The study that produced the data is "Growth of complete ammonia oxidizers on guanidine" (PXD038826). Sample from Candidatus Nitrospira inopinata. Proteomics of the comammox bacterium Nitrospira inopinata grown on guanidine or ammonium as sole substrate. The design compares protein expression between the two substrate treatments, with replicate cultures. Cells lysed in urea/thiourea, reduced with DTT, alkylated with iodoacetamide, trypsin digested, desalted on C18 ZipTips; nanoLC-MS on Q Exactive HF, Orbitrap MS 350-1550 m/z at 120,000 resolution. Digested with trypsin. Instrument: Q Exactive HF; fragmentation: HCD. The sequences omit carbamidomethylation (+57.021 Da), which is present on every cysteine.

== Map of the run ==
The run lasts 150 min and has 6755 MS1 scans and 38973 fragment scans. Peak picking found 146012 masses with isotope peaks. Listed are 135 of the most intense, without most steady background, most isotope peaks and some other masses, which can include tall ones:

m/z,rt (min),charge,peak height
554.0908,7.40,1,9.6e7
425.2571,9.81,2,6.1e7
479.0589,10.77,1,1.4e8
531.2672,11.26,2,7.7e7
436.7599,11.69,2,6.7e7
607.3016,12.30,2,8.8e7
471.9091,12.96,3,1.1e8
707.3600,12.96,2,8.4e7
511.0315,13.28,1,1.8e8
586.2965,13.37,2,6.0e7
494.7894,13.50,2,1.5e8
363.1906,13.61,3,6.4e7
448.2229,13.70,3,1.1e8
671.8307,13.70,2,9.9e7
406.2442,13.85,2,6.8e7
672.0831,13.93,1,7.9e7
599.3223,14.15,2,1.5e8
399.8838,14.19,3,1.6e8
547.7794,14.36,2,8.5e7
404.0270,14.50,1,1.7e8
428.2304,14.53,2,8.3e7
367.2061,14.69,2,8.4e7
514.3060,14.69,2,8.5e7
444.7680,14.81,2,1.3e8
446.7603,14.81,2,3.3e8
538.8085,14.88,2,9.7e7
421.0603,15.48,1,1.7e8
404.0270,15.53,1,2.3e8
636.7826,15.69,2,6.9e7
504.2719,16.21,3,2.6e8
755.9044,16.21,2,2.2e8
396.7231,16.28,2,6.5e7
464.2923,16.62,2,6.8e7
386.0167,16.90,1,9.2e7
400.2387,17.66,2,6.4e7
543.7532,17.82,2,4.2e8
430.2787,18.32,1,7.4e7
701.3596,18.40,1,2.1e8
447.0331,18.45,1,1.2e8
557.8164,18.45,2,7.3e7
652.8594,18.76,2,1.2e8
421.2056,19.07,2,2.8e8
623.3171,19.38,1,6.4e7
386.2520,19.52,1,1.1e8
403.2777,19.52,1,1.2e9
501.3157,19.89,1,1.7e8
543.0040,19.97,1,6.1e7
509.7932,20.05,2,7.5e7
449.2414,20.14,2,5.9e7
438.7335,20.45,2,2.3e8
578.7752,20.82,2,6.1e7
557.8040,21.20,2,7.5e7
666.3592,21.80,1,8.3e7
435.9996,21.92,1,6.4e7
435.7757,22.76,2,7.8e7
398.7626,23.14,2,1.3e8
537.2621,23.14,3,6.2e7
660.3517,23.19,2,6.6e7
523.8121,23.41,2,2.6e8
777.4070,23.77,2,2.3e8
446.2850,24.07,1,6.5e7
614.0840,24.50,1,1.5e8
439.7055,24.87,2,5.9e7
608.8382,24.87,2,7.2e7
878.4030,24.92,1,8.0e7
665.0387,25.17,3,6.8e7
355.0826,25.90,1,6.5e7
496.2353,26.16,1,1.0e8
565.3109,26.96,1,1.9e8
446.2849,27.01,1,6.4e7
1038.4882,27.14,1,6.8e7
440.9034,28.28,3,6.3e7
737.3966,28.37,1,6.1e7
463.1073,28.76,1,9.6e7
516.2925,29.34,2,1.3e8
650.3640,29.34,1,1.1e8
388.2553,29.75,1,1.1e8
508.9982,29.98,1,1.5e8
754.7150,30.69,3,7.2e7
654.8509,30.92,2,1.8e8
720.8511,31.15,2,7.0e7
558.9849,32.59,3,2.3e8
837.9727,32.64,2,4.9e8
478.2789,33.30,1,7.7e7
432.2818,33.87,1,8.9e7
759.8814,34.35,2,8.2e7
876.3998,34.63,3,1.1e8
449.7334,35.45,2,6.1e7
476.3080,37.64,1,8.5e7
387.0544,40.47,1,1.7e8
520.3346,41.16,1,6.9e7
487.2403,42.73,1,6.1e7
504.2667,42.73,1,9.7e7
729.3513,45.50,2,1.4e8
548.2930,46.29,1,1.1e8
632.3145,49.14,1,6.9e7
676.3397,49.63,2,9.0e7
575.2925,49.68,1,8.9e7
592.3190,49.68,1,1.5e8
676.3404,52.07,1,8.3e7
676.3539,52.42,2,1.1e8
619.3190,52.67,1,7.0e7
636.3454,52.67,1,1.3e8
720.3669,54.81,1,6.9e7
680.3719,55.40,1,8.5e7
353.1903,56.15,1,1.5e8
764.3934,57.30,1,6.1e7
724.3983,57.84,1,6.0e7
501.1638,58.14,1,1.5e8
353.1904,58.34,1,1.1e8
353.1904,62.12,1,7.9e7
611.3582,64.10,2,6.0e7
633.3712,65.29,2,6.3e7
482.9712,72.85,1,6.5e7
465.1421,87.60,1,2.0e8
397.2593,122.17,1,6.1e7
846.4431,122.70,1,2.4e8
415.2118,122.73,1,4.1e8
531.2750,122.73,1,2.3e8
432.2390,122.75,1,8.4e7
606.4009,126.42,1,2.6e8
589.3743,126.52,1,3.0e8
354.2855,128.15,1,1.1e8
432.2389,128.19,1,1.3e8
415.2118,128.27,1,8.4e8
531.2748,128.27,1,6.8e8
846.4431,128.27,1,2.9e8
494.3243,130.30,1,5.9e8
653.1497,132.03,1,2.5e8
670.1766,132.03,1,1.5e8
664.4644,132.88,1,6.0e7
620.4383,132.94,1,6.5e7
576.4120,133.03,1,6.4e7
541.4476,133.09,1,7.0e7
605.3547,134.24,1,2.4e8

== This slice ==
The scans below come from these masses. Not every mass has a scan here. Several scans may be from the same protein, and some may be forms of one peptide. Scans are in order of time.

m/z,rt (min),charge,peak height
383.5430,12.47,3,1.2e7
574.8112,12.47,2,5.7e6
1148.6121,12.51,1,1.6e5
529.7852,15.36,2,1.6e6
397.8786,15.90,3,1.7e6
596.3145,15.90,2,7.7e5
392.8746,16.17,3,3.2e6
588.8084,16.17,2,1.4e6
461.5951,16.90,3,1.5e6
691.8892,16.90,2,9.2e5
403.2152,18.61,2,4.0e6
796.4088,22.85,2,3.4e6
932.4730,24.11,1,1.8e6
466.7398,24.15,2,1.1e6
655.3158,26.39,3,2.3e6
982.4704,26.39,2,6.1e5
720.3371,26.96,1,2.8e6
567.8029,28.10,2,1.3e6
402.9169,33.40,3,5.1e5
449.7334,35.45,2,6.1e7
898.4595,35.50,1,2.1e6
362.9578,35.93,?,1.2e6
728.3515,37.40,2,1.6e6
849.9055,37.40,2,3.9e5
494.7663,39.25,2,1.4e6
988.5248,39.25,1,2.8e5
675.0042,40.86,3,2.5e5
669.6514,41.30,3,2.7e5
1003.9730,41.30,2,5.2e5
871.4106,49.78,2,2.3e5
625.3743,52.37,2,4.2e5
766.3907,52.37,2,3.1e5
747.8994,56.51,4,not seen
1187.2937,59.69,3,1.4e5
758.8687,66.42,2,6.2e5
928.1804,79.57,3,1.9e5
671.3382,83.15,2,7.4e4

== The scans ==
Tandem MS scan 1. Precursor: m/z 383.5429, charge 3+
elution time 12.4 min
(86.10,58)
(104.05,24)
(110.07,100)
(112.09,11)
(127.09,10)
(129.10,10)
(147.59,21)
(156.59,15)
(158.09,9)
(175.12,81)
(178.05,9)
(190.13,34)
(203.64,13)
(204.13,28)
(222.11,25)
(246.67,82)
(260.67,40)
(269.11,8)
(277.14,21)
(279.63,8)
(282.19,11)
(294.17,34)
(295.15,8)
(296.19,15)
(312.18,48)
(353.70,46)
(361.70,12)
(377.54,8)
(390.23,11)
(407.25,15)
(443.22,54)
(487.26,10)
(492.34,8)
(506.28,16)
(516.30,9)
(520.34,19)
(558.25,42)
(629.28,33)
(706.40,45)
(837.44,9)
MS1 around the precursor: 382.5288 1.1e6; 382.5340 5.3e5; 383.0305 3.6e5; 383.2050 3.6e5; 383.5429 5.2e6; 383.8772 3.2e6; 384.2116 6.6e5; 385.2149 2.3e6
Fragment annotation: 86.10 imm(L/I); 104.05 imm(M); 110.07 imm(H); 112.09 imm(R-NH3); 147.59 b2^2+; 156.59 y2^2+; 158.09 y1-NH3; 175.12 y1; 204.13 b3^2+; 222.11 y3^2+; 260.67 b4^2+; 269.11 internal MH; 277.14 b2-NH3; 279.63 y4^2+; 294.17 b2; 295.15 y2-NH3; 296.19 b5^2+; 312.18 y2; 353.70 b6^2+; 377.54 p-H2O^3+; 390.23 b3-NH3; 407.25 b3; 443.22 y3; 492.34 a4; 506.28 y8^2+; 520.34 b4; 558.25 y4; 629.28 y5; 706.40 b6; 837.44 b7
ID: HRLLADMHR
Match probability: 99%
Alternatives: -

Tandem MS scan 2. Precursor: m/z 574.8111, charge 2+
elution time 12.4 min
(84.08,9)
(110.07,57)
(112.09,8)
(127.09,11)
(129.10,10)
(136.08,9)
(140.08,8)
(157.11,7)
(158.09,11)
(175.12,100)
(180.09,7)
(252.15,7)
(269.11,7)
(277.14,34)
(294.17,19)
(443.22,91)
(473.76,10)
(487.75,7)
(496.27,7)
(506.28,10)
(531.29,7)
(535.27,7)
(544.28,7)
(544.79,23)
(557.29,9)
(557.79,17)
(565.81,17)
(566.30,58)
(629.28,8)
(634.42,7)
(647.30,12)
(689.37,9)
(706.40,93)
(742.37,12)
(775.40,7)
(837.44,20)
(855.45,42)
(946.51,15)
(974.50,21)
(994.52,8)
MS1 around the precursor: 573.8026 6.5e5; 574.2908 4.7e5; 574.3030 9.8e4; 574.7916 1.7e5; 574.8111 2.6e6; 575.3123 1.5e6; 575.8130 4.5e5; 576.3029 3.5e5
The same neutral mass as scan 1, at another charge and at about the same time. Shared peaks include scan 1's b2, b6, b7, y1, y3, y5 and y8^2+.
Fragment annotation: 110.07 imm(H); 112.09 imm(R-NH3); 157.11 y1-H2O; 158.09 y1-NH3; 175.12 y1; 269.11 internal MH; 277.14 b2-NH3; 294.17 b2; 443.22 y3; 487.75 b8^2+; 506.28 y8^2+; 565.81 p-H2O^2+; 566.30 p-NH3^2+; 629.28 y5; 689.37 b6-NH3; 706.40 b6; 742.37 y6; 837.44 b7; 855.45 y7; 946.51 a8; 974.50 b8; 994.52 y8-NH3
ID: HRLLADMHR
Match probability: 99%
Alternatives: -

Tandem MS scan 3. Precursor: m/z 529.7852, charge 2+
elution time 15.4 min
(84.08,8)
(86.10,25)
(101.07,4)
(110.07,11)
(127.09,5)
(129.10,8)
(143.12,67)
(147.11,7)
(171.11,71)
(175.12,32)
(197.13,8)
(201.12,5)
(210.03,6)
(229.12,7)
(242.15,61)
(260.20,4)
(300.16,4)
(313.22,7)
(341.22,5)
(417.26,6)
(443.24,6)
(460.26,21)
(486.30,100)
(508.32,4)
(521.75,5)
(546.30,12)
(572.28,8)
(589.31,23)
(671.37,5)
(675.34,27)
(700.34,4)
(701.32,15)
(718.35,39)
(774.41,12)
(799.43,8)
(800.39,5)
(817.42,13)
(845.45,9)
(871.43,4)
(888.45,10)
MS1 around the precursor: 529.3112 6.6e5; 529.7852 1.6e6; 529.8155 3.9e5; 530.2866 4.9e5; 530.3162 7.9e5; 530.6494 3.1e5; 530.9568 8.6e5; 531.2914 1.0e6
Fragment annotation: 86.10 imm(L/I); 143.12 a2; 171.11 b2; 175.12 y1; 201.12 internal VE-CO; 229.12 internal VE; 242.15 b3; 300.16 internal AVE; 313.22 a4; 341.22 b4; 443.24 y4-NH3; 460.26 y4; 572.28 y5-NH3; 589.31 y5; 700.34 y6-H2O; 701.32 y6-NH3; 718.35 y6; 800.39 y7-NH3; 817.42 y7; 871.43 y8-NH3; 888.45 y8
ID: GLAVEEGGK(carb)R
Match probability: 85%
Alternatives: -

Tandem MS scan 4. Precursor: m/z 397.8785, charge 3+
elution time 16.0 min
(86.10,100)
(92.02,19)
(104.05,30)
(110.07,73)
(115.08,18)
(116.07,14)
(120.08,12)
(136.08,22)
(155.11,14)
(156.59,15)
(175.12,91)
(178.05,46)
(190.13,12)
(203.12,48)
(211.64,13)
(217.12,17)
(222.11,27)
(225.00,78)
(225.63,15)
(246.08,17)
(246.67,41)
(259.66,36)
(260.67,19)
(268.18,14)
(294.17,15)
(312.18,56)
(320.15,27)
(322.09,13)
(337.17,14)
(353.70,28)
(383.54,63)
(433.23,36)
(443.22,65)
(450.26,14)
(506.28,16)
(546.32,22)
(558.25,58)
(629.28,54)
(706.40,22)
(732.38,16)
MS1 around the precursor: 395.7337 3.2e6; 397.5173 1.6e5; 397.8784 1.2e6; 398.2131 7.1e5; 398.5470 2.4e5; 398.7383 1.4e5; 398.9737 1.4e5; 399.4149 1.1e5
Compared with scan 2, this peptide measures about 43.01 Da heavier. The peaks in common include scan 2's y1, y3, y5 and y8^2+. Moved by the same mass: that scan's b2 to 337.17.
Fragment annotation: 86.10 imm(L/I); 104.05 imm(M); 110.07 imm(H); 156.59 y2^2+; 175.12 y1; 217.12 b3-NH3^2+; 222.11 y3^2+; 225.63 b3^2+; 294.17 y2-H2O; 312.18 y2; 320.15 b2-NH3; 337.17 b2; 433.23 b3-NH3; 443.22 y3; 450.26 b3; 506.28 y8^2+; 546.32 b4-NH3; 558.25 y4; 629.28 y5; 732.38 b6-NH3
ID: (carb)-HRLLADMHR
Match probability: 85%
Alternatives: -

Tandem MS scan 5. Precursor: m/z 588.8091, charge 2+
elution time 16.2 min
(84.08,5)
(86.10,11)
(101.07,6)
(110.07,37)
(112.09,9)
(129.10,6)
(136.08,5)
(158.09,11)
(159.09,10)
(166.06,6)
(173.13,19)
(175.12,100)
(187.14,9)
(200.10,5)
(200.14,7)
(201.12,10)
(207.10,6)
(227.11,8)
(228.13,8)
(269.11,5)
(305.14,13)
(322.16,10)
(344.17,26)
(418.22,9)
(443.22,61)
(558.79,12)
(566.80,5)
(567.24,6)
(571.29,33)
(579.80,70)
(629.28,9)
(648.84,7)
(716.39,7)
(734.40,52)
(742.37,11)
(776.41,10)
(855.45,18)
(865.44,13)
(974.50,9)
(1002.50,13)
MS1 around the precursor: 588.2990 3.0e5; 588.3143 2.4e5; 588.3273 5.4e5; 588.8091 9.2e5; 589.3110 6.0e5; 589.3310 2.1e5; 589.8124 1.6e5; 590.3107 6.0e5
Compared with scan 2, the neutral mass is about 28.00 Da heavier. Shared peaks include that scan's y1, y3, y5, y6 and y7. Shifted by that mass: that scan's b2 to 322.16, b6 to 734.40, b7 to 865.44, b8 to 1002.50.
Fragment annotation: 86.10 imm(L/I); 110.07 imm(H); 112.09 imm(R-NH3); 158.09 y1-NH3; 166.06 b1; 175.12 y1; 269.11 internal MH; 305.14 b2-NH3; 322.16 b2; 418.22 b3-NH3; 443.22 y3; 579.80 p-H2O^2+; 629.28 y5; 716.39 b6-H2O; 734.40 b6; 742.37 y6; 855.45 y7; 865.44 b7; 974.50 a8; 1002.50 b8
ID: (fo)-HRLLADMHR
Match probability: 85%
Alternatives: -

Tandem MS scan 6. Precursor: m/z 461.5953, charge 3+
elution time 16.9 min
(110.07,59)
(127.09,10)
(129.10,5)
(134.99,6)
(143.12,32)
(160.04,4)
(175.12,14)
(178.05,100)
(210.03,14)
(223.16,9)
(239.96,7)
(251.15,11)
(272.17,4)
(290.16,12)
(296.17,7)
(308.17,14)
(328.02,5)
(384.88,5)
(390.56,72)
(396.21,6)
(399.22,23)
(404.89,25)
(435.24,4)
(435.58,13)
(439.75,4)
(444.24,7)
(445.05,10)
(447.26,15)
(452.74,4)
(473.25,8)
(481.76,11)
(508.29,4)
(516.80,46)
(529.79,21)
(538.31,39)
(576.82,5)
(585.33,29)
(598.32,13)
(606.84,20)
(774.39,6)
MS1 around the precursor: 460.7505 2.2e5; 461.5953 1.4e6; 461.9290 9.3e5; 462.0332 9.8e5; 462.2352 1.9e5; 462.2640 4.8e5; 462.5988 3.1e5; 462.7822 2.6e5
Fragment annotation: 110.07 imm(H); 143.12 a2; 175.12 y1; 272.17 y2; 290.16 b3-H2O; 296.17 y4^2+; 308.17 b3; 396.21 y6^2+; 404.89 y9^3+; 435.24 y3; 473.25 y7-NH3^2+; 481.76 y7^2+; 529.79 y8-NH3^2+; 538.31 y8^2+; 598.32 y9-NH3^2+; 606.84 y9^2+; 774.39 y6-NH3
ID: GLHLK(carb)AERYPR
Match probability: 90%
Alternatives: -

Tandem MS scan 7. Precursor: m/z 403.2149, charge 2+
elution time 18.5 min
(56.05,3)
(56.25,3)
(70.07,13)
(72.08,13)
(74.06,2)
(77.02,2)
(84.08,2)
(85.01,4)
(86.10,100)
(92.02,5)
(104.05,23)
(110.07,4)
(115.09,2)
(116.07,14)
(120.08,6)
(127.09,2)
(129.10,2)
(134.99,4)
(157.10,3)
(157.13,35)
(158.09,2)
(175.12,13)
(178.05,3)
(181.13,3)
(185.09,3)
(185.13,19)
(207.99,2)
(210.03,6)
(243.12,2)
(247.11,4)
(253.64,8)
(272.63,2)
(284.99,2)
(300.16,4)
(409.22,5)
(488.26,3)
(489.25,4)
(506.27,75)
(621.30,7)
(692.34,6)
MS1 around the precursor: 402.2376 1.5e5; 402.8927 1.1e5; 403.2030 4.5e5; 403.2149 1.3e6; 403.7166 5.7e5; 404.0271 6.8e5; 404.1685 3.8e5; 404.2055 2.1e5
Fragment annotation: 70.07 imm(P); 86.10 imm(L/I); 120.08 imm(F); 157.10 internal PS-CO; 157.13 a2; 158.09 y1-NH3; 175.12 y1; 185.09 internal PS; 185.13 b2; 253.64 y4^2+; 300.16 b3; 409.22 y3; 488.26 y4-H2O; 489.25 y4-NH3; 506.27 y4; 621.30 y5; 692.34 y6
ID: LADPSFR
Match probability: 98%
Alternatives: -

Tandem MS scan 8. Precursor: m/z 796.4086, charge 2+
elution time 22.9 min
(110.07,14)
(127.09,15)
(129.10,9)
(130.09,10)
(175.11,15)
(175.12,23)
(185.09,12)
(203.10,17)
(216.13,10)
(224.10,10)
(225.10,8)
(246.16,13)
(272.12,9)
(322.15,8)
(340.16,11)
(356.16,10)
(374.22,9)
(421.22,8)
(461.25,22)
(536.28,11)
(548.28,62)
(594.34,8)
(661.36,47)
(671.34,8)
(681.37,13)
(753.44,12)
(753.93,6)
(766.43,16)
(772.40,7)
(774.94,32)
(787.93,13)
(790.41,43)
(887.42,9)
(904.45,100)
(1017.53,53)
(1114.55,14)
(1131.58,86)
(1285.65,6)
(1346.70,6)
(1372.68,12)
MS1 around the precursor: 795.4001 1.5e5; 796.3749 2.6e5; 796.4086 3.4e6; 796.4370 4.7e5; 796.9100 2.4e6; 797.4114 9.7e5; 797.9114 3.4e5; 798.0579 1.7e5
Fragment annotation: 175.11 a2; 175.12 y1; 185.09 b2-H2O; 203.10 b2; 246.16 y2; 272.12 b3-H2O; 374.22 y3; 461.25 y4; 548.28 y5; 661.36 y6; 671.34 b6-NH3; 772.40 y7-H2O; 790.41 y7; 887.42 y8-NH3; 904.45 y8; 1017.53 y9; 1285.65 y11-NH3; 1372.68 y12-NH3
ID: TTSK(carb)NLNELSSQAR
Match probability: 90%
Alternatives: -

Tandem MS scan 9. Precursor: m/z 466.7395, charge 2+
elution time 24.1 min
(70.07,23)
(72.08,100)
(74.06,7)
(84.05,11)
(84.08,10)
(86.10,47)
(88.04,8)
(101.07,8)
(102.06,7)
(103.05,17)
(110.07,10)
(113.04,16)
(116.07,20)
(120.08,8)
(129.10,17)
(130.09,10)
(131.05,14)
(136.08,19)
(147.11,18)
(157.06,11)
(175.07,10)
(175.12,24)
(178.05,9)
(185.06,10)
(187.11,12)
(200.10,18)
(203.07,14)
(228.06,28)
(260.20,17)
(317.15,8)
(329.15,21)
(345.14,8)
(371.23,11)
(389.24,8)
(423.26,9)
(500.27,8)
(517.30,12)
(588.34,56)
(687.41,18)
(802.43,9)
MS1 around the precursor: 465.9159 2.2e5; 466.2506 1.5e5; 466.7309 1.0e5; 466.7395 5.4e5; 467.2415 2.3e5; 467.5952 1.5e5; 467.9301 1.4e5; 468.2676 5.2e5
Fragment annotation: 72.08 imm(V); 84.05 imm(E-H2O); 84.08 imm(K-NH3); 86.10 imm(L/I); 88.04 imm(D); 101.07 imm(Q); 102.06 imm(E); 103.05 a1; 129.10 y1-H2O; 130.09 y1-NH3; 131.05 b1; 147.11 y1; 200.10 internal AQ; 228.06 b2-H2O; 260.20 y2; 317.15 a3; 329.15 internal AQE; 345.14 b3; 371.23 y3-H2O; 389.24 y3; 500.27 y4-NH3; 517.30 y4; 588.34 y5; 687.41 y6; 802.43 y7
ID: (carb)-SDVAQEIK
Match probability: 90%
Alternatives: -

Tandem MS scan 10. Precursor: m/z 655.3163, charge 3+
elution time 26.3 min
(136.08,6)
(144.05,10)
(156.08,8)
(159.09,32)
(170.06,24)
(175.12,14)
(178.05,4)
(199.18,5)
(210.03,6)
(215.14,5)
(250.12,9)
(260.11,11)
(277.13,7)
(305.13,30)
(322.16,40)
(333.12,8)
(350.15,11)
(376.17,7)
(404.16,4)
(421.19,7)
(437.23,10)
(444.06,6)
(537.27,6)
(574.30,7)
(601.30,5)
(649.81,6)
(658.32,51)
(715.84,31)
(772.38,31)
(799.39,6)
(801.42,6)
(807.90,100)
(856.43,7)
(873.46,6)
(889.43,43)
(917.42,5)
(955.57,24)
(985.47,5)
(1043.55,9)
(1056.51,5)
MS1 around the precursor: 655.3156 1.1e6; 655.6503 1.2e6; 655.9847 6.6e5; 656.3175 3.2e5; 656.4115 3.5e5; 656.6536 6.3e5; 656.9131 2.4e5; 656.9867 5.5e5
Fragment annotation: 136.08 imm(Y); 159.09 imm(W); 175.12 y1; 322.16 a2; 350.15 b2; 421.19 b3; 437.23 y7^2+; 537.27 y9^2+; 601.30 y10^2+; 649.81 y11-NH3^2+; 658.32 y11^2+; 715.84 y12^2+; 772.38 y13^2+; 799.39 y14-NH3^2+; 807.90 y14^2+; 856.43 y7-NH3; 873.46 y7; 889.43 y15^2+; 985.47 y8-NH3; 1056.51 y9-NH3
ID: WYAIDNQAEGQEEVRR
Match probability: 99%
Alternatives: -

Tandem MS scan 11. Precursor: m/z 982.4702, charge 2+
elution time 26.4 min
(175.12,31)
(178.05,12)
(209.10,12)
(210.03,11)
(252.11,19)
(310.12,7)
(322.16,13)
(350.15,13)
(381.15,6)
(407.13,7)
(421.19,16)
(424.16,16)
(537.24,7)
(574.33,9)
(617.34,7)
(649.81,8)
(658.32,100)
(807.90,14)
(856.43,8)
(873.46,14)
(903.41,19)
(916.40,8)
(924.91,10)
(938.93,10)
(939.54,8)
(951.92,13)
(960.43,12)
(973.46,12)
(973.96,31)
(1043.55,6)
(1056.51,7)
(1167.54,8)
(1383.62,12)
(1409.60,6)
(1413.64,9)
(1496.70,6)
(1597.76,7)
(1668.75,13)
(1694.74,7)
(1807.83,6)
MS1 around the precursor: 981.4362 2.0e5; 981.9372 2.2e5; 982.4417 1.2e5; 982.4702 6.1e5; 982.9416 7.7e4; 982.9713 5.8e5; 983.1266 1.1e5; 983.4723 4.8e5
The same neutral mass as scan 10, in a different charge state and at about the same time. The peaks in common include that scan's b2, b3, y1, y7, y11^2+ and y14^2+.
Fragment annotation: 175.12 y1; 322.16 a2; 350.15 b2; 421.19 b3; 649.81 y11-NH3^2+; 658.32 y11^2+; 807.90 y14^2+; 856.43 y7-NH3; 873.46 y7; 973.46 p-H2O^2+; 973.96 p-NH3^2+; 1056.51 y9-NH3; 1413.64 y12-NH3; 1597.76 y14-NH3
ID: WYAIDNQAEGQEEVRR
Match probability: 90%
Alternatives: -

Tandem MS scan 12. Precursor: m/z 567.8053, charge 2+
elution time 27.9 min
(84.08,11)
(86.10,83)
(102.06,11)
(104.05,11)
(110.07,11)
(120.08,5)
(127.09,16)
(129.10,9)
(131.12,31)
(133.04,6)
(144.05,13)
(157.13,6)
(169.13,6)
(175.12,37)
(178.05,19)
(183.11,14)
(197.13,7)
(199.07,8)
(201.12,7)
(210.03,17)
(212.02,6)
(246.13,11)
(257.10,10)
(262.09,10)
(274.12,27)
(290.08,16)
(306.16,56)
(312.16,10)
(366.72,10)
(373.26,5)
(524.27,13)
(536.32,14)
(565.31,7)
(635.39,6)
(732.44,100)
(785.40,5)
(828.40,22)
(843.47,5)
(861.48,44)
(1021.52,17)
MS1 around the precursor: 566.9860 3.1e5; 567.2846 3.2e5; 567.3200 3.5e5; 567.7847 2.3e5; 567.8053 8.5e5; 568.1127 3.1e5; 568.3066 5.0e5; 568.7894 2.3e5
Fragment annotation: 86.10 imm(L/I); 102.06 imm(E); 133.04 imm(C(cam)); 169.13 internal PV-CO; 175.12 y1; 197.13 internal PV; 246.13 a2; 262.09 internal CE-CO; 274.12 b2; 290.08 internal CE; 366.72 y6^2+; 373.26 y3; 536.32 y4; 635.39 y5; 732.44 y6; 843.47 y7-H2O; 861.48 y7; 1021.52 y8
ID: ICEPVYVVR
Match probability: 99%
Alternatives: -

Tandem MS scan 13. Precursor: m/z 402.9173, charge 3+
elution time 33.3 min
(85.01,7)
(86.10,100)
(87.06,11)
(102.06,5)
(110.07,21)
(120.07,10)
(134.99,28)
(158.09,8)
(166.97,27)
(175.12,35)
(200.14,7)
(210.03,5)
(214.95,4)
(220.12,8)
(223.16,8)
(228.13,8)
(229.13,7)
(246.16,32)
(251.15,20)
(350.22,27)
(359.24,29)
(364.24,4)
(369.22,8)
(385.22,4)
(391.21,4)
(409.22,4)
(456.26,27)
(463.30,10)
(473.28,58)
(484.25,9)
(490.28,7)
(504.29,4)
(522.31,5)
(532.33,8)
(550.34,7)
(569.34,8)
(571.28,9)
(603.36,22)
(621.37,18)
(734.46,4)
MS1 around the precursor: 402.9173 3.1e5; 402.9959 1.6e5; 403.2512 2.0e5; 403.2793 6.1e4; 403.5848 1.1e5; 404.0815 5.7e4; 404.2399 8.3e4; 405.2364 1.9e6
Fragment annotation: 86.10 imm(L/I); 87.06 imm(N); 110.07 imm(H); 158.09 y1-NH3; 175.12 y1; 200.14 internal LN-CO; 223.16 internal LH-CO; 228.13 internal LN; 229.13 y2-NH3; 246.16 y2; 251.15 internal LH; 350.22 b3; 359.24 y3; 364.24 internal LHL; 409.22 internal HLSA; 456.26 y4-NH3; 463.30 b4; 473.28 y4; 532.33 b5-H2O; 550.34 b5; 569.34 y5-NH3; 603.36 b6-H2O; 621.37 b6; 734.46 b7
ID: VLHLSALNLAR
Match probability: 99%
Alternatives: -

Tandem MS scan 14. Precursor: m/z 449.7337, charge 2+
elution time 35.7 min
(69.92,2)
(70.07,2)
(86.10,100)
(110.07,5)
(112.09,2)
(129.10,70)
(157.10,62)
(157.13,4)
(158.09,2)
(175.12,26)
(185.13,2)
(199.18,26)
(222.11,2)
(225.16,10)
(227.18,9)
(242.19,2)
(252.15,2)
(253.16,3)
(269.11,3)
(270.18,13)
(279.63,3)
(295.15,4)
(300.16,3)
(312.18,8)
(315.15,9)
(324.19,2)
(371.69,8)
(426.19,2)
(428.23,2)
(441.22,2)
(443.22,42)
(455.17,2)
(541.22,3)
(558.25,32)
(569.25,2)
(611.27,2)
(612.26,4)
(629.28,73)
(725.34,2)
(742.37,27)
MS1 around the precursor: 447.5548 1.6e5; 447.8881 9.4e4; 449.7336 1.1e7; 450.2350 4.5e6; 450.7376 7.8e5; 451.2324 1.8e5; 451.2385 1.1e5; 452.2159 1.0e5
Relative to scan 4, the neutral mass is about 293.16 Da lighter. Recurring here: scan 4's y1, y2, y3, y4 and y5. Moved by the same mass: scan 4's b3 to 157.10 (b1 here).
Fragment annotation: 86.10 imm(L/I); 110.07 imm(H); 112.09 imm(R-NH3); 129.10 a1; 157.10 b1; 157.13 internal LA-CO; 158.09 y1-NH3; 175.12 y1; 185.13 internal LA; 242.19 a2; 269.11 internal MH; 270.18 b2; 279.63 y4^2+; 295.15 y2-NH3; 300.16 internal LAD; 312.18 y2; 315.15 y5^2+; 371.69 y6^2+; 426.19 y3-NH3; 441.22 p-NH3^2+; 443.22 y3; 455.17 internal ADMH; 541.22 y4-NH3; 558.25 y4; 611.27 y5-H2O; 612.26 y5-NH3; 629.28 y5; 725.34 y6-NH3; 742.37 y6
ID: (carb)-LLADMHR
Match probability: 85%
Alternatives: -

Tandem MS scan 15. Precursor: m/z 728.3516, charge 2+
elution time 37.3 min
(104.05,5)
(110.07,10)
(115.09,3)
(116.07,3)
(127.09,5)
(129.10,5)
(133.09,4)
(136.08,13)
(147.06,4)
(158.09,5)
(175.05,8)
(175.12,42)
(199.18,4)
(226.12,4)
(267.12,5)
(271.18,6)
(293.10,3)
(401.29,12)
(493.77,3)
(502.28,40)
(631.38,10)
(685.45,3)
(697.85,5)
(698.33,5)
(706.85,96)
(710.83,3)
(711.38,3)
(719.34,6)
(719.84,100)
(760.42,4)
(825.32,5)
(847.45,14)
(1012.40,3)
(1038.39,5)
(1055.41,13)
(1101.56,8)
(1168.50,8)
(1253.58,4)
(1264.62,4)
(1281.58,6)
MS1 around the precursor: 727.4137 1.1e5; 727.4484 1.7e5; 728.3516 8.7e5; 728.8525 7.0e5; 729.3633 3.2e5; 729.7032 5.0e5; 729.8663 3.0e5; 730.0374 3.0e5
Fragment annotation: 104.05 imm(M); 136.08 imm(Y); 147.06 a1; 158.09 y1-NH3; 175.05 b1; 175.12 y1; 271.18 y2-NH3; 401.29 y3; 493.77 y8-NH3^2+; 502.28 y8^2+; 631.38 y5; 719.34 p-H2O^2+; 719.84 p-NH3^2+; 760.42 y6; 825.32 b6; 847.45 y7; 1038.39 b8-NH3; 1055.41 b8; 1101.56 y9-NH3; 1168.50 b9; 1253.58 a10; 1264.62 y10-NH3; 1281.58 b10
ID: (carb)-MYDRSETELLR
Match probability: 90%
Alternatives: -

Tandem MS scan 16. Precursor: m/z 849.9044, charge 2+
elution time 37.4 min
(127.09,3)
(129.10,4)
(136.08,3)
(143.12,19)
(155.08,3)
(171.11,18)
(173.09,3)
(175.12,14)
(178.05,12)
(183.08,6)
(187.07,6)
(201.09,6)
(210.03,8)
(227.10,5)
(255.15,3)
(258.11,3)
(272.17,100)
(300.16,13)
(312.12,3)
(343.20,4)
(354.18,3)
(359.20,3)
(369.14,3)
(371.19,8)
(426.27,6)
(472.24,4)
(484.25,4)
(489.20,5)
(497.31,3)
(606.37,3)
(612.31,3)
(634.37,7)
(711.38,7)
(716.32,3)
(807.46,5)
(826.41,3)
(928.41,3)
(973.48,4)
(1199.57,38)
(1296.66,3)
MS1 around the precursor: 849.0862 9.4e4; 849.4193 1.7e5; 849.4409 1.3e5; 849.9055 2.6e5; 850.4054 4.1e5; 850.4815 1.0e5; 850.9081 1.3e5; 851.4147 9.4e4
Fragment annotation: 143.12 a2; 171.11 b2; 173.09 internal EA-CO; 175.12 y1; 183.08 internal EA-H2O; 201.09 internal EA; 227.10 internal EP; 255.15 y2-NH3; 272.17 y2; 300.16 b3; 343.20 a4; 371.19 b4; 484.25 y4; 489.20 internal PEFD; 612.31 y5; 711.38 y6; 716.32 internal PEFDVQ; 826.41 y7; 973.48 y8; 1199.57 y10
ID: GIEAEPEFDVQPDPR
Match probability: 99%
Alternatives: -

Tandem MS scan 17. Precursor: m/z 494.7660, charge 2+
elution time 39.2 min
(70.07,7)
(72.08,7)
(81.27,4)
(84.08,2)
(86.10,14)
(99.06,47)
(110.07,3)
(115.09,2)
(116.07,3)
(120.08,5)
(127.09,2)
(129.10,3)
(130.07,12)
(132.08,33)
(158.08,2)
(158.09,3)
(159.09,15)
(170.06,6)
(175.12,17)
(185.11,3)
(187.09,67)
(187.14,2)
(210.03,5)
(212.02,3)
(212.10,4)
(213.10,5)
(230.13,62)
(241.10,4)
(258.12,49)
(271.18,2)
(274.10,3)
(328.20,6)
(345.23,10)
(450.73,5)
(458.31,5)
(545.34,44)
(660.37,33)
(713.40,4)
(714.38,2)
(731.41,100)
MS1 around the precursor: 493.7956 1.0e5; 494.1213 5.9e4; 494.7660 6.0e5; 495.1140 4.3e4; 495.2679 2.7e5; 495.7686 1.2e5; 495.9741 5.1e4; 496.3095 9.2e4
Fragment annotation: 86.10 imm(L/I); 158.09 y1-NH3; 159.09 imm(W); 175.12 y1; 230.13 a2; 258.12 b2; 271.18 y2-NH3; 274.10 internal ADS; 328.20 y3-NH3; 345.23 y3; 450.73 y8-NH3^2+; 458.31 y4; 545.34 y5; 660.37 y6; 713.40 y7-H2O; 714.38 y7-NH3; 731.41 y7
ID: AWADSLGLR
Match probability: 99%
Alternatives: -

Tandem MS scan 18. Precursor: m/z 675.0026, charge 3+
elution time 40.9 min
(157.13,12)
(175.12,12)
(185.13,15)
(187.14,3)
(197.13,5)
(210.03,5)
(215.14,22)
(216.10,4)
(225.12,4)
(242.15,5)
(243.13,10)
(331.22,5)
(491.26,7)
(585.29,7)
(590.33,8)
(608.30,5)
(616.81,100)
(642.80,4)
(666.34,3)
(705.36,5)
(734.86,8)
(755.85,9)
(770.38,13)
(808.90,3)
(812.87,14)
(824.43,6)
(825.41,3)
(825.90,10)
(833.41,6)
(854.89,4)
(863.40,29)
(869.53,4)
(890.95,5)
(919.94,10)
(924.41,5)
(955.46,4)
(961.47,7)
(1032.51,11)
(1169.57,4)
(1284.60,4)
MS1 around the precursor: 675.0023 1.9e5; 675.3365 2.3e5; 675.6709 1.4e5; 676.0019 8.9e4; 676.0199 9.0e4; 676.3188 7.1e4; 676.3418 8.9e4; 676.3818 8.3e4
Fragment annotation: 157.13 a2; 175.12 y1; 185.13 b2; 187.14 internal IT-CO; 197.13 internal IT-H2O; 215.14 internal IT; 216.10 internal TN; 331.22 y2; 608.30 y10-NH3^2+; 616.81 y10^2+; 755.85 y12^2+; 812.87 y13^2+; 854.89 y14-NH3^2+; 863.40 y14^2+; 919.94 y15^2+; 955.46 y16^2+
ID: LAITNYDPMSLTNEERR
Match probability: 98%
Alternatives: -

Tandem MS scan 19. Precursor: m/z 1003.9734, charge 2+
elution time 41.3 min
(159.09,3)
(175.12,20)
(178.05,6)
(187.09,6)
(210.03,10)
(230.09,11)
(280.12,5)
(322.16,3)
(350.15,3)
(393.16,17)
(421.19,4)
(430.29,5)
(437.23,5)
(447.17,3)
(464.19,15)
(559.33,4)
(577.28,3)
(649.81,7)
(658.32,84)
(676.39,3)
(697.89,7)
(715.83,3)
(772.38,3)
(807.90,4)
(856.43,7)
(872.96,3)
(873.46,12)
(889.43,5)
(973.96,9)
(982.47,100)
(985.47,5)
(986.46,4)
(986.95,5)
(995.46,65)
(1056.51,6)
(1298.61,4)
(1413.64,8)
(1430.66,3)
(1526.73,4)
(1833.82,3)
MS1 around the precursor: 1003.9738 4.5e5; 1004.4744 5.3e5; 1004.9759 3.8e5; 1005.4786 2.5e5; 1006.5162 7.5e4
Relative to scan 10, the neutral mass is about 43.01 Da heavier. Recurring here: that scan's y1, y7, y11^2+, y12^2+, y13^2+, y14^2+ and y15^2+. Moved by the same mass: that scan's b2 to 393.16, b3 to 464.19.
Fragment annotation: 159.09 imm(W); 175.12 y1; 230.09 b1; 393.16 b2; 430.29 y3; 464.19 b3; 559.33 y4; 577.28 b4; 649.81 y11-NH3^2+; 658.32 y11^2+; 715.83 y12^2+; 772.38 y13^2+; 807.90 y14^2+; 856.43 y7-NH3; 873.46 y7; 889.43 y15^2+; 985.47 y8-NH3; 995.46 p-NH3^2+; 1056.51 y9-NH3; 1298.61 y11-NH3; 1413.64 y12-NH3; 1430.66 y12; 1526.73 y13-NH3
ID: (carb)-WYAIDNQAEGQEEVRR
Match probability: 90%
Alternatives: -

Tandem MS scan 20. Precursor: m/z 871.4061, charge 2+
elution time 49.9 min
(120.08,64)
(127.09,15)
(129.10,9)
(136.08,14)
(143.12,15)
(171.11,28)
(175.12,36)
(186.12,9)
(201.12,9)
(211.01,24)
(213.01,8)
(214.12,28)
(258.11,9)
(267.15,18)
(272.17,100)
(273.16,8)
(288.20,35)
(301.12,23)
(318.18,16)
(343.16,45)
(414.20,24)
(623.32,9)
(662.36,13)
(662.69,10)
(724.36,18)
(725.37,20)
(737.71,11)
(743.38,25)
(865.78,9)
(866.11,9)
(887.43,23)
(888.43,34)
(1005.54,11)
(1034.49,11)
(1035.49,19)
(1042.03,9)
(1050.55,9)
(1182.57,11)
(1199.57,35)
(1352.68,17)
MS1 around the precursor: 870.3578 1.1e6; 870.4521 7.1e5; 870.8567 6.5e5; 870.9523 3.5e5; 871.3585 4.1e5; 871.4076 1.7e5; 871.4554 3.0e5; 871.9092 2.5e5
Fragment annotation: 120.08 imm(F); 175.12 y1; 186.12 a2; 214.12 b2; 272.17 y2; 343.16 b3; 414.20 b4; 1199.57 y10
ID: (carb)-GIEAEPEFDVQPDPR
Match probability: 35%
Alternatives: -

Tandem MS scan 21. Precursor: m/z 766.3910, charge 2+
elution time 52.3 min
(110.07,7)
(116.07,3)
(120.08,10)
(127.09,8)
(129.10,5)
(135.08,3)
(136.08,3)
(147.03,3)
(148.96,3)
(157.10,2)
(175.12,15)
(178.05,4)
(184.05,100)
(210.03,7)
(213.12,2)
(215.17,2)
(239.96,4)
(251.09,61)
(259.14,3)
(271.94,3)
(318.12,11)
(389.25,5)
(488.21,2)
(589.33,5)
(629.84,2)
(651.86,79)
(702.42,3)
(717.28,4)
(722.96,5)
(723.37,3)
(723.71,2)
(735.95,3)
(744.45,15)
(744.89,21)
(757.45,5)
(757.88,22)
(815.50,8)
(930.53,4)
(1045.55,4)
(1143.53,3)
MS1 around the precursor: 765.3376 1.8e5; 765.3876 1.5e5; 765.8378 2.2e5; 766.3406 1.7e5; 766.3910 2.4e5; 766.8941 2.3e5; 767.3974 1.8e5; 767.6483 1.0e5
Fragment annotation: 175.12 y1; 259.14 y2-NH3; 389.25 y3; 488.21 internal DTRD; 589.33 y5; 651.86 y11^2+; 702.42 y6; 717.28 b6; 757.88 p-NH3^2+; 815.50 y7; 930.53 y8; 1045.55 y9; 1143.53 b10
ID: (carb)-ADTRDDLIAELTR
Match probability: 85%
Alternatives: -

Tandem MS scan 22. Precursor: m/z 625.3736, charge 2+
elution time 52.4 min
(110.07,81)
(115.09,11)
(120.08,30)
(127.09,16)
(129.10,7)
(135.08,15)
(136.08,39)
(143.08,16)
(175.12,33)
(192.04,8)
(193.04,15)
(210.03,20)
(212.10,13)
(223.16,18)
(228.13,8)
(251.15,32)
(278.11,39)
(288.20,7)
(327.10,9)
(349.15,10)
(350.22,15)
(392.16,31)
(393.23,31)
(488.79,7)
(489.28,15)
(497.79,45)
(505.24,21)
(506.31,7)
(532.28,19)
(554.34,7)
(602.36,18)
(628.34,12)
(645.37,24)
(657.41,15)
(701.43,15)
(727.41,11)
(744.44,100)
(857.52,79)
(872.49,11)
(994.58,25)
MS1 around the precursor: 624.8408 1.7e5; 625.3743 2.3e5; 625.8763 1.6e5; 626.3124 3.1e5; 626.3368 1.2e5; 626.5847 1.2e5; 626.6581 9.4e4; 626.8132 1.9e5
Against scan 13, the neutral mass is about 43.00 Da heavier. The peaks in common include that scan's y1. Shifted by that mass: that scan's b3 to 393.23, b4 to 506.31.
Fragment annotation: 110.07 imm(H); 115.09 a1; 143.08 b1; 175.12 y1; 223.16 internal LH-CO; 228.13 internal LN; 251.15 internal LH; 393.23 b3; 488.79 y9-H2O^2+; 489.28 y9-NH3^2+; 497.79 y9^2+; 506.31 b4; 554.34 y10^2+; 657.41 y6; 727.41 y7-NH3; 744.44 y7; 857.52 y8; 994.58 y9
ID: (carb)-VLHLSALNLAR
Match probability: 85%
Alternatives: -

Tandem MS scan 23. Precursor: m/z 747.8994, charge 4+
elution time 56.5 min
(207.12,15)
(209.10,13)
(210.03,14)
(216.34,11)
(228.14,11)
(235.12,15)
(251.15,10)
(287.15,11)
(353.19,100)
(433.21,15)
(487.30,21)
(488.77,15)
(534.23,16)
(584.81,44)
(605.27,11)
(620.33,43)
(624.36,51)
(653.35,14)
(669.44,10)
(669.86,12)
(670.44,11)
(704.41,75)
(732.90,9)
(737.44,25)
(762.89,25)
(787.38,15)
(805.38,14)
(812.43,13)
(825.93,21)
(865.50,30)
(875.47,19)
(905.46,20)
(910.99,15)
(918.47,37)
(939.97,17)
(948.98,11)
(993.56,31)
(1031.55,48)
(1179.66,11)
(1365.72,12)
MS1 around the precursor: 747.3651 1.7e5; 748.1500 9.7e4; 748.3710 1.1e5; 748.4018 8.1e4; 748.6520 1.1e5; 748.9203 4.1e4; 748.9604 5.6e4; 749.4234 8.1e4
Fragment annotation: 209.10 internal HA; 228.14 internal VQ; 251.15 internal LH; 487.30 y4; 488.77 y8-NH3^2+; 534.23 b5; 584.81 b11^2+; 605.27 b6; 620.33 b12^2+; 624.36 y5; 653.35 y18^3+; 669.86 b13^2+; 732.90 y13^2+; 737.44 y6; 762.89 b15^2+; 787.38 b8-H2O; 805.38 b8; 812.43 b16^2+; 825.93 y15^2+; 865.50 y7; 875.47 y16^2+; 905.46 b18^2+; 910.99 y17^2+; 918.47 b9; 939.97 b19-H2O^2+; 948.98 b19^2+; 993.56 y8; 1031.55 b10; 1179.66 y10; 1365.72 y12
ID: (pyro)-QGVEHATVLLHAVGEVGESVQQIHNVVR
Match probability: 99%
Alternatives: -

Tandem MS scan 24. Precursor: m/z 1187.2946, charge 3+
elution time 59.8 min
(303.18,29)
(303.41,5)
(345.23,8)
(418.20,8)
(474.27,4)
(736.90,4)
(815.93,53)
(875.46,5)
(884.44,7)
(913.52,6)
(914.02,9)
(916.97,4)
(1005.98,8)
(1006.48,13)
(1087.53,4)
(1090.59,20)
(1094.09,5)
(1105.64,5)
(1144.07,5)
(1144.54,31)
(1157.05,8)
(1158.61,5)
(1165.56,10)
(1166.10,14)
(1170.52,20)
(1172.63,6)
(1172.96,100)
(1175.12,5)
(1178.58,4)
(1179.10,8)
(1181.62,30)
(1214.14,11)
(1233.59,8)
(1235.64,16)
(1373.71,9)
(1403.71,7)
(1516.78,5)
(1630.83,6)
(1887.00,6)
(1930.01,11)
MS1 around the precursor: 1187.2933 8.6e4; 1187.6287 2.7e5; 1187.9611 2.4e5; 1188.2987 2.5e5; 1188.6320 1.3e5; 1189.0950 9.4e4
Fragment annotation: 474.27 y4; 815.93 y15^2+; 916.97 y17^2+; 1090.59 y10; 1094.09 b20^2+; 1181.62 p-NH3^3+; 1235.64 b23^2+; 1373.71 y13; 1930.01 b18
ID: SGAVFRNPVK(carb)TLAITESDTRPADVAFVAELEGR
Match probability: 25%
Alternatives: (carb)-SGAVFRNPVKTLAITESDTRPADVAFVAELEGR, probability 10%
The site of the modification is ambiguous.

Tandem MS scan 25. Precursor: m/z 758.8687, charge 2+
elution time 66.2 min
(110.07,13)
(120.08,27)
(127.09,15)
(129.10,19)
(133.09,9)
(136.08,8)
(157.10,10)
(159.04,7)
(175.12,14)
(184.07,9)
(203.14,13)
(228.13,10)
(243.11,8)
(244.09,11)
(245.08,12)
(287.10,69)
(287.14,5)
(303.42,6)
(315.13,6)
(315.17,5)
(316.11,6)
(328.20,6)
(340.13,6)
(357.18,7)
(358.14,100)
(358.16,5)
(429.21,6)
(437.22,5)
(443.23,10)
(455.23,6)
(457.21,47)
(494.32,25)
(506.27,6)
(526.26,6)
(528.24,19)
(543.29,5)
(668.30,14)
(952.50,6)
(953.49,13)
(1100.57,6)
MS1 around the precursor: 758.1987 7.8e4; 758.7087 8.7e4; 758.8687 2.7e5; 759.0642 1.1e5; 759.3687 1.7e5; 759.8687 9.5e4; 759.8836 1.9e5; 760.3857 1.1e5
Fragment annotation: nothing assigned
ID: unassigned

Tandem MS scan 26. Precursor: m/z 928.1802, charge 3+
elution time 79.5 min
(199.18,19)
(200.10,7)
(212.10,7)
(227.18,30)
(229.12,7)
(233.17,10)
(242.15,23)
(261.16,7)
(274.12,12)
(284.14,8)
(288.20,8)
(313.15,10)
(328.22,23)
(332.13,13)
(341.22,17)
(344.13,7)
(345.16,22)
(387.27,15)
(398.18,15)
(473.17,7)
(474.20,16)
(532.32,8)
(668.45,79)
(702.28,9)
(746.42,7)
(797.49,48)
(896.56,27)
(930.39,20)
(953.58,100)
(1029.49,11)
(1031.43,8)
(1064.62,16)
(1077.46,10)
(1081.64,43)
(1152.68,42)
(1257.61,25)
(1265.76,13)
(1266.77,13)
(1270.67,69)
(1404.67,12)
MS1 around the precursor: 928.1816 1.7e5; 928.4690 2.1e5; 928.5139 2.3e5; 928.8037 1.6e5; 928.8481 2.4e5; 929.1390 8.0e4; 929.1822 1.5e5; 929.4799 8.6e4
Fragment annotation: 199.18 a2; 200.10 internal AQ; 227.18 b2; 229.12 internal LD; 233.17 internal FL-CO; 242.15 internal QL; 261.16 internal FL; 288.20 y2; 328.22 b3; 344.13 internal PMD; 387.27 y3; 473.17 internal PMDE; 532.32 y10-H2O^2+; 668.45 y6; 702.28 internal PMDETQ; 797.49 y7; 896.56 y8; 953.58 y9; 1029.49 b9; 1064.62 y10-NH3; 1081.64 y10; 1152.68 y11; 1257.61 b11; 1265.76 y12; 1266.77 y12 iso1; 1404.67 b12
ID: ILTPMDETQLDFLLAQGVEPAIVLR
Match probability: 99%
Alternatives: -

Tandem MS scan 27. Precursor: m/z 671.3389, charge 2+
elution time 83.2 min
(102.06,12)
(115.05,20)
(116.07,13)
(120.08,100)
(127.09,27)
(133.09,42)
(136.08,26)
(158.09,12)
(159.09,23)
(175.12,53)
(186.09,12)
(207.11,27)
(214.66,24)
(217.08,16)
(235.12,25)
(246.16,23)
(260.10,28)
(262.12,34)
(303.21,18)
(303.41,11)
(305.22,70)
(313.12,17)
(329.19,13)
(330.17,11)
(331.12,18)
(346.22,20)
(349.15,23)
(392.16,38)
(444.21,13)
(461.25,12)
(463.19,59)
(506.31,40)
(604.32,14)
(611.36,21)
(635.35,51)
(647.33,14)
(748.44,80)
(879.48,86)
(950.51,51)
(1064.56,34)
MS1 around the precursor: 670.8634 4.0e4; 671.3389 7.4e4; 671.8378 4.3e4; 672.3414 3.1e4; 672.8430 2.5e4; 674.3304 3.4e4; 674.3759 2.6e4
Fragment annotation: 102.06 imm(E); 120.08 imm(F); 158.09 y1-NH3; 175.12 y1; 186.09 internal NA; 246.16 y2; 260.10 b2-H2O; 262.12 internal FN; 392.16 b3; 463.19 b4; 506.31 y4; 635.35 y5; 748.44 y6; 879.48 y7; 950.51 y8; 1064.56 y9
ID: (carb)-SFNAMLEFLAR
Match probability: 90%
Alternatives: -

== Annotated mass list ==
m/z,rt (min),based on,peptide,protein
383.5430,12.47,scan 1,HRLLADMHR,Peroxiredoxin (A0A0S4KMA8)
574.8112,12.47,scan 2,HRLLADMHR,Peroxiredoxin (A0A0S4KMA8)
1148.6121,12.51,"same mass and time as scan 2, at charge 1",HRLLADMHR,Peroxiredoxin (A0A0S4KMA8)
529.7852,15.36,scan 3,GLAVEEGGK(carb)R,Lipoprotein (A0A0S4KWE4)
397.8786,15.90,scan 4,(carb)-HRLLADMHR,Peroxiredoxin (A0A0S4KMA8)
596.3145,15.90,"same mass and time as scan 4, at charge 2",(carb)-HRLLADMHR,Peroxiredoxin (A0A0S4KMA8)
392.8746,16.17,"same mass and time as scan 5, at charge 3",(fo)-HRLLADMHR,Peroxiredoxin (A0A0S4KMA8)
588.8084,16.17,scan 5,(fo)-HRLLADMHR,Peroxiredoxin (A0A0S4KMA8)
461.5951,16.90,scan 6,GLHLK(carb)AERYPR,Lipoprotein (A0A0S4KWE4)
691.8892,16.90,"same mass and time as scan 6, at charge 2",GLHLK(carb)AERYPR,Lipoprotein (A0A0S4KWE4)
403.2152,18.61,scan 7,LADPSFR,malQ
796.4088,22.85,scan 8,TTSK(carb)NLNELSSQAR,DUF948 domain-containing protein (A0A0S4KU61)
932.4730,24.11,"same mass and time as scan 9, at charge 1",(carb)-SDVAQEIK,Peroxiredoxin (A0A0S4KMA8)
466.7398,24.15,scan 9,(carb)-SDVAQEIK,Peroxiredoxin (A0A0S4KMA8)
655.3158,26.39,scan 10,WYAIDNQAEGQEEVRR,Lipoprotein (A0A0S4KWE4)
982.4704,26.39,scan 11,WYAIDNQAEGQEEVRR,Lipoprotein (A0A0S4KWE4)
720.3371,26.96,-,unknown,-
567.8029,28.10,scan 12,ICEPVYVVR,malQ
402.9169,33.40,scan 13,VLHLSALNLAR,Lipoprotein (A0A0S4KWE4)
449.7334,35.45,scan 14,(carb)-LLADMHR,Peroxiredoxin (A0A0S4KMA8)
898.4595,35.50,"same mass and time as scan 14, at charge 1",(carb)-LLADMHR,Peroxiredoxin (A0A0S4KMA8)
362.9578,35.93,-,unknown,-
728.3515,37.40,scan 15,(carb)-MYDRSETELLR,malQ
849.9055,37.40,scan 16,GIEAEPEFDVQPDPR,Lipoprotein (A0A0S4KWE4)
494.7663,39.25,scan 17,AWADSLGLR,Peroxiredoxin (A0A0S4KMA8)
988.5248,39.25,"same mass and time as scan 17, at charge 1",AWADSLGLR,Peroxiredoxin (A0A0S4KMA8)
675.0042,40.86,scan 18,LAITNYDPMSLTNEERR,Lipoprotein (A0A0S4KWE4)
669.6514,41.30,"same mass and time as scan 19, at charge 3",(carb)-WYAIDNQAEGQEEVRR,Lipoprotein (A0A0S4KWE4)
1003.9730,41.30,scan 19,(carb)-WYAIDNQAEGQEEVRR,Lipoprotein (A0A0S4KWE4)
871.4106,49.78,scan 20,(carb)-GIEAEPEFDVQPDPR (only a guess),"Lipoprotein (A0A0S4KWE4), if the peptide is right"
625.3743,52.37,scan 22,(carb)-VLHLSALNLAR,Lipoprotein (A0A0S4KWE4)
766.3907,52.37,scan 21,(carb)-ADTRDDLIAELTR,malQ
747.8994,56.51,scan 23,(pyro)-QGVEHATVLLHAVGEVGESVQQIHNVVR,DUF948 domain-containing protein (A0A0S4KU61)
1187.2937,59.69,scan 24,SGAVFRNPVK(carb)TLAITESDTRPADVAFVAELEGR (only a guess),"Lipoprotein (A0A0S4KWE4), if the peptide is right"
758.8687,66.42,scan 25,unknown,-
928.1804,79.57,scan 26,ILTPMDETQLDFLLAQGVEPAIVLR,Lipoprotein (A0A0S4KWE4)
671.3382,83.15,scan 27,(carb)-SFNAMLEFLAR,Lipoprotein (A0A0S4KWE4)

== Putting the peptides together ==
- Scans 1, 2, 4, 5, 9, 14 and 17: 4 peptides of Peroxiredoxin (NITINOP_0519, A0A0S4KMA8, Candidatus Nitrospira). These scans cover residues 2-9 and 85-102 of its 156 residues.
- Scans 3, 6, 10, 11, 13, 16, 18, 19, 22, 26 and 27: 8 peptides of Lipoprotein (NITINOP_2737, A0A0S4KWE4, Candidatus Nitrospira). These scans cover residues 121-145, 150-159, 179-189, 239-266, 292-317 and 351-366 of its 398 residues. Scans 20 and 24 may belong here too.
- Scans 7, 12, 15 and 21: 4 peptides of 4-alpha-glucanotransferase (malQ, A0A0S4KXX2, Candidatus Nitrospira). These scans cover residues 1-11, 49-61, 70-78 and 279-285 of its 748 residues.
- Scans 8 and 23: 2 peptides of DUF948 domain-containing protein (NITINOP_2371, A0A0S4KU61, Candidatus Nitrospira). These scans cover residues 56-97 of its 135 residues.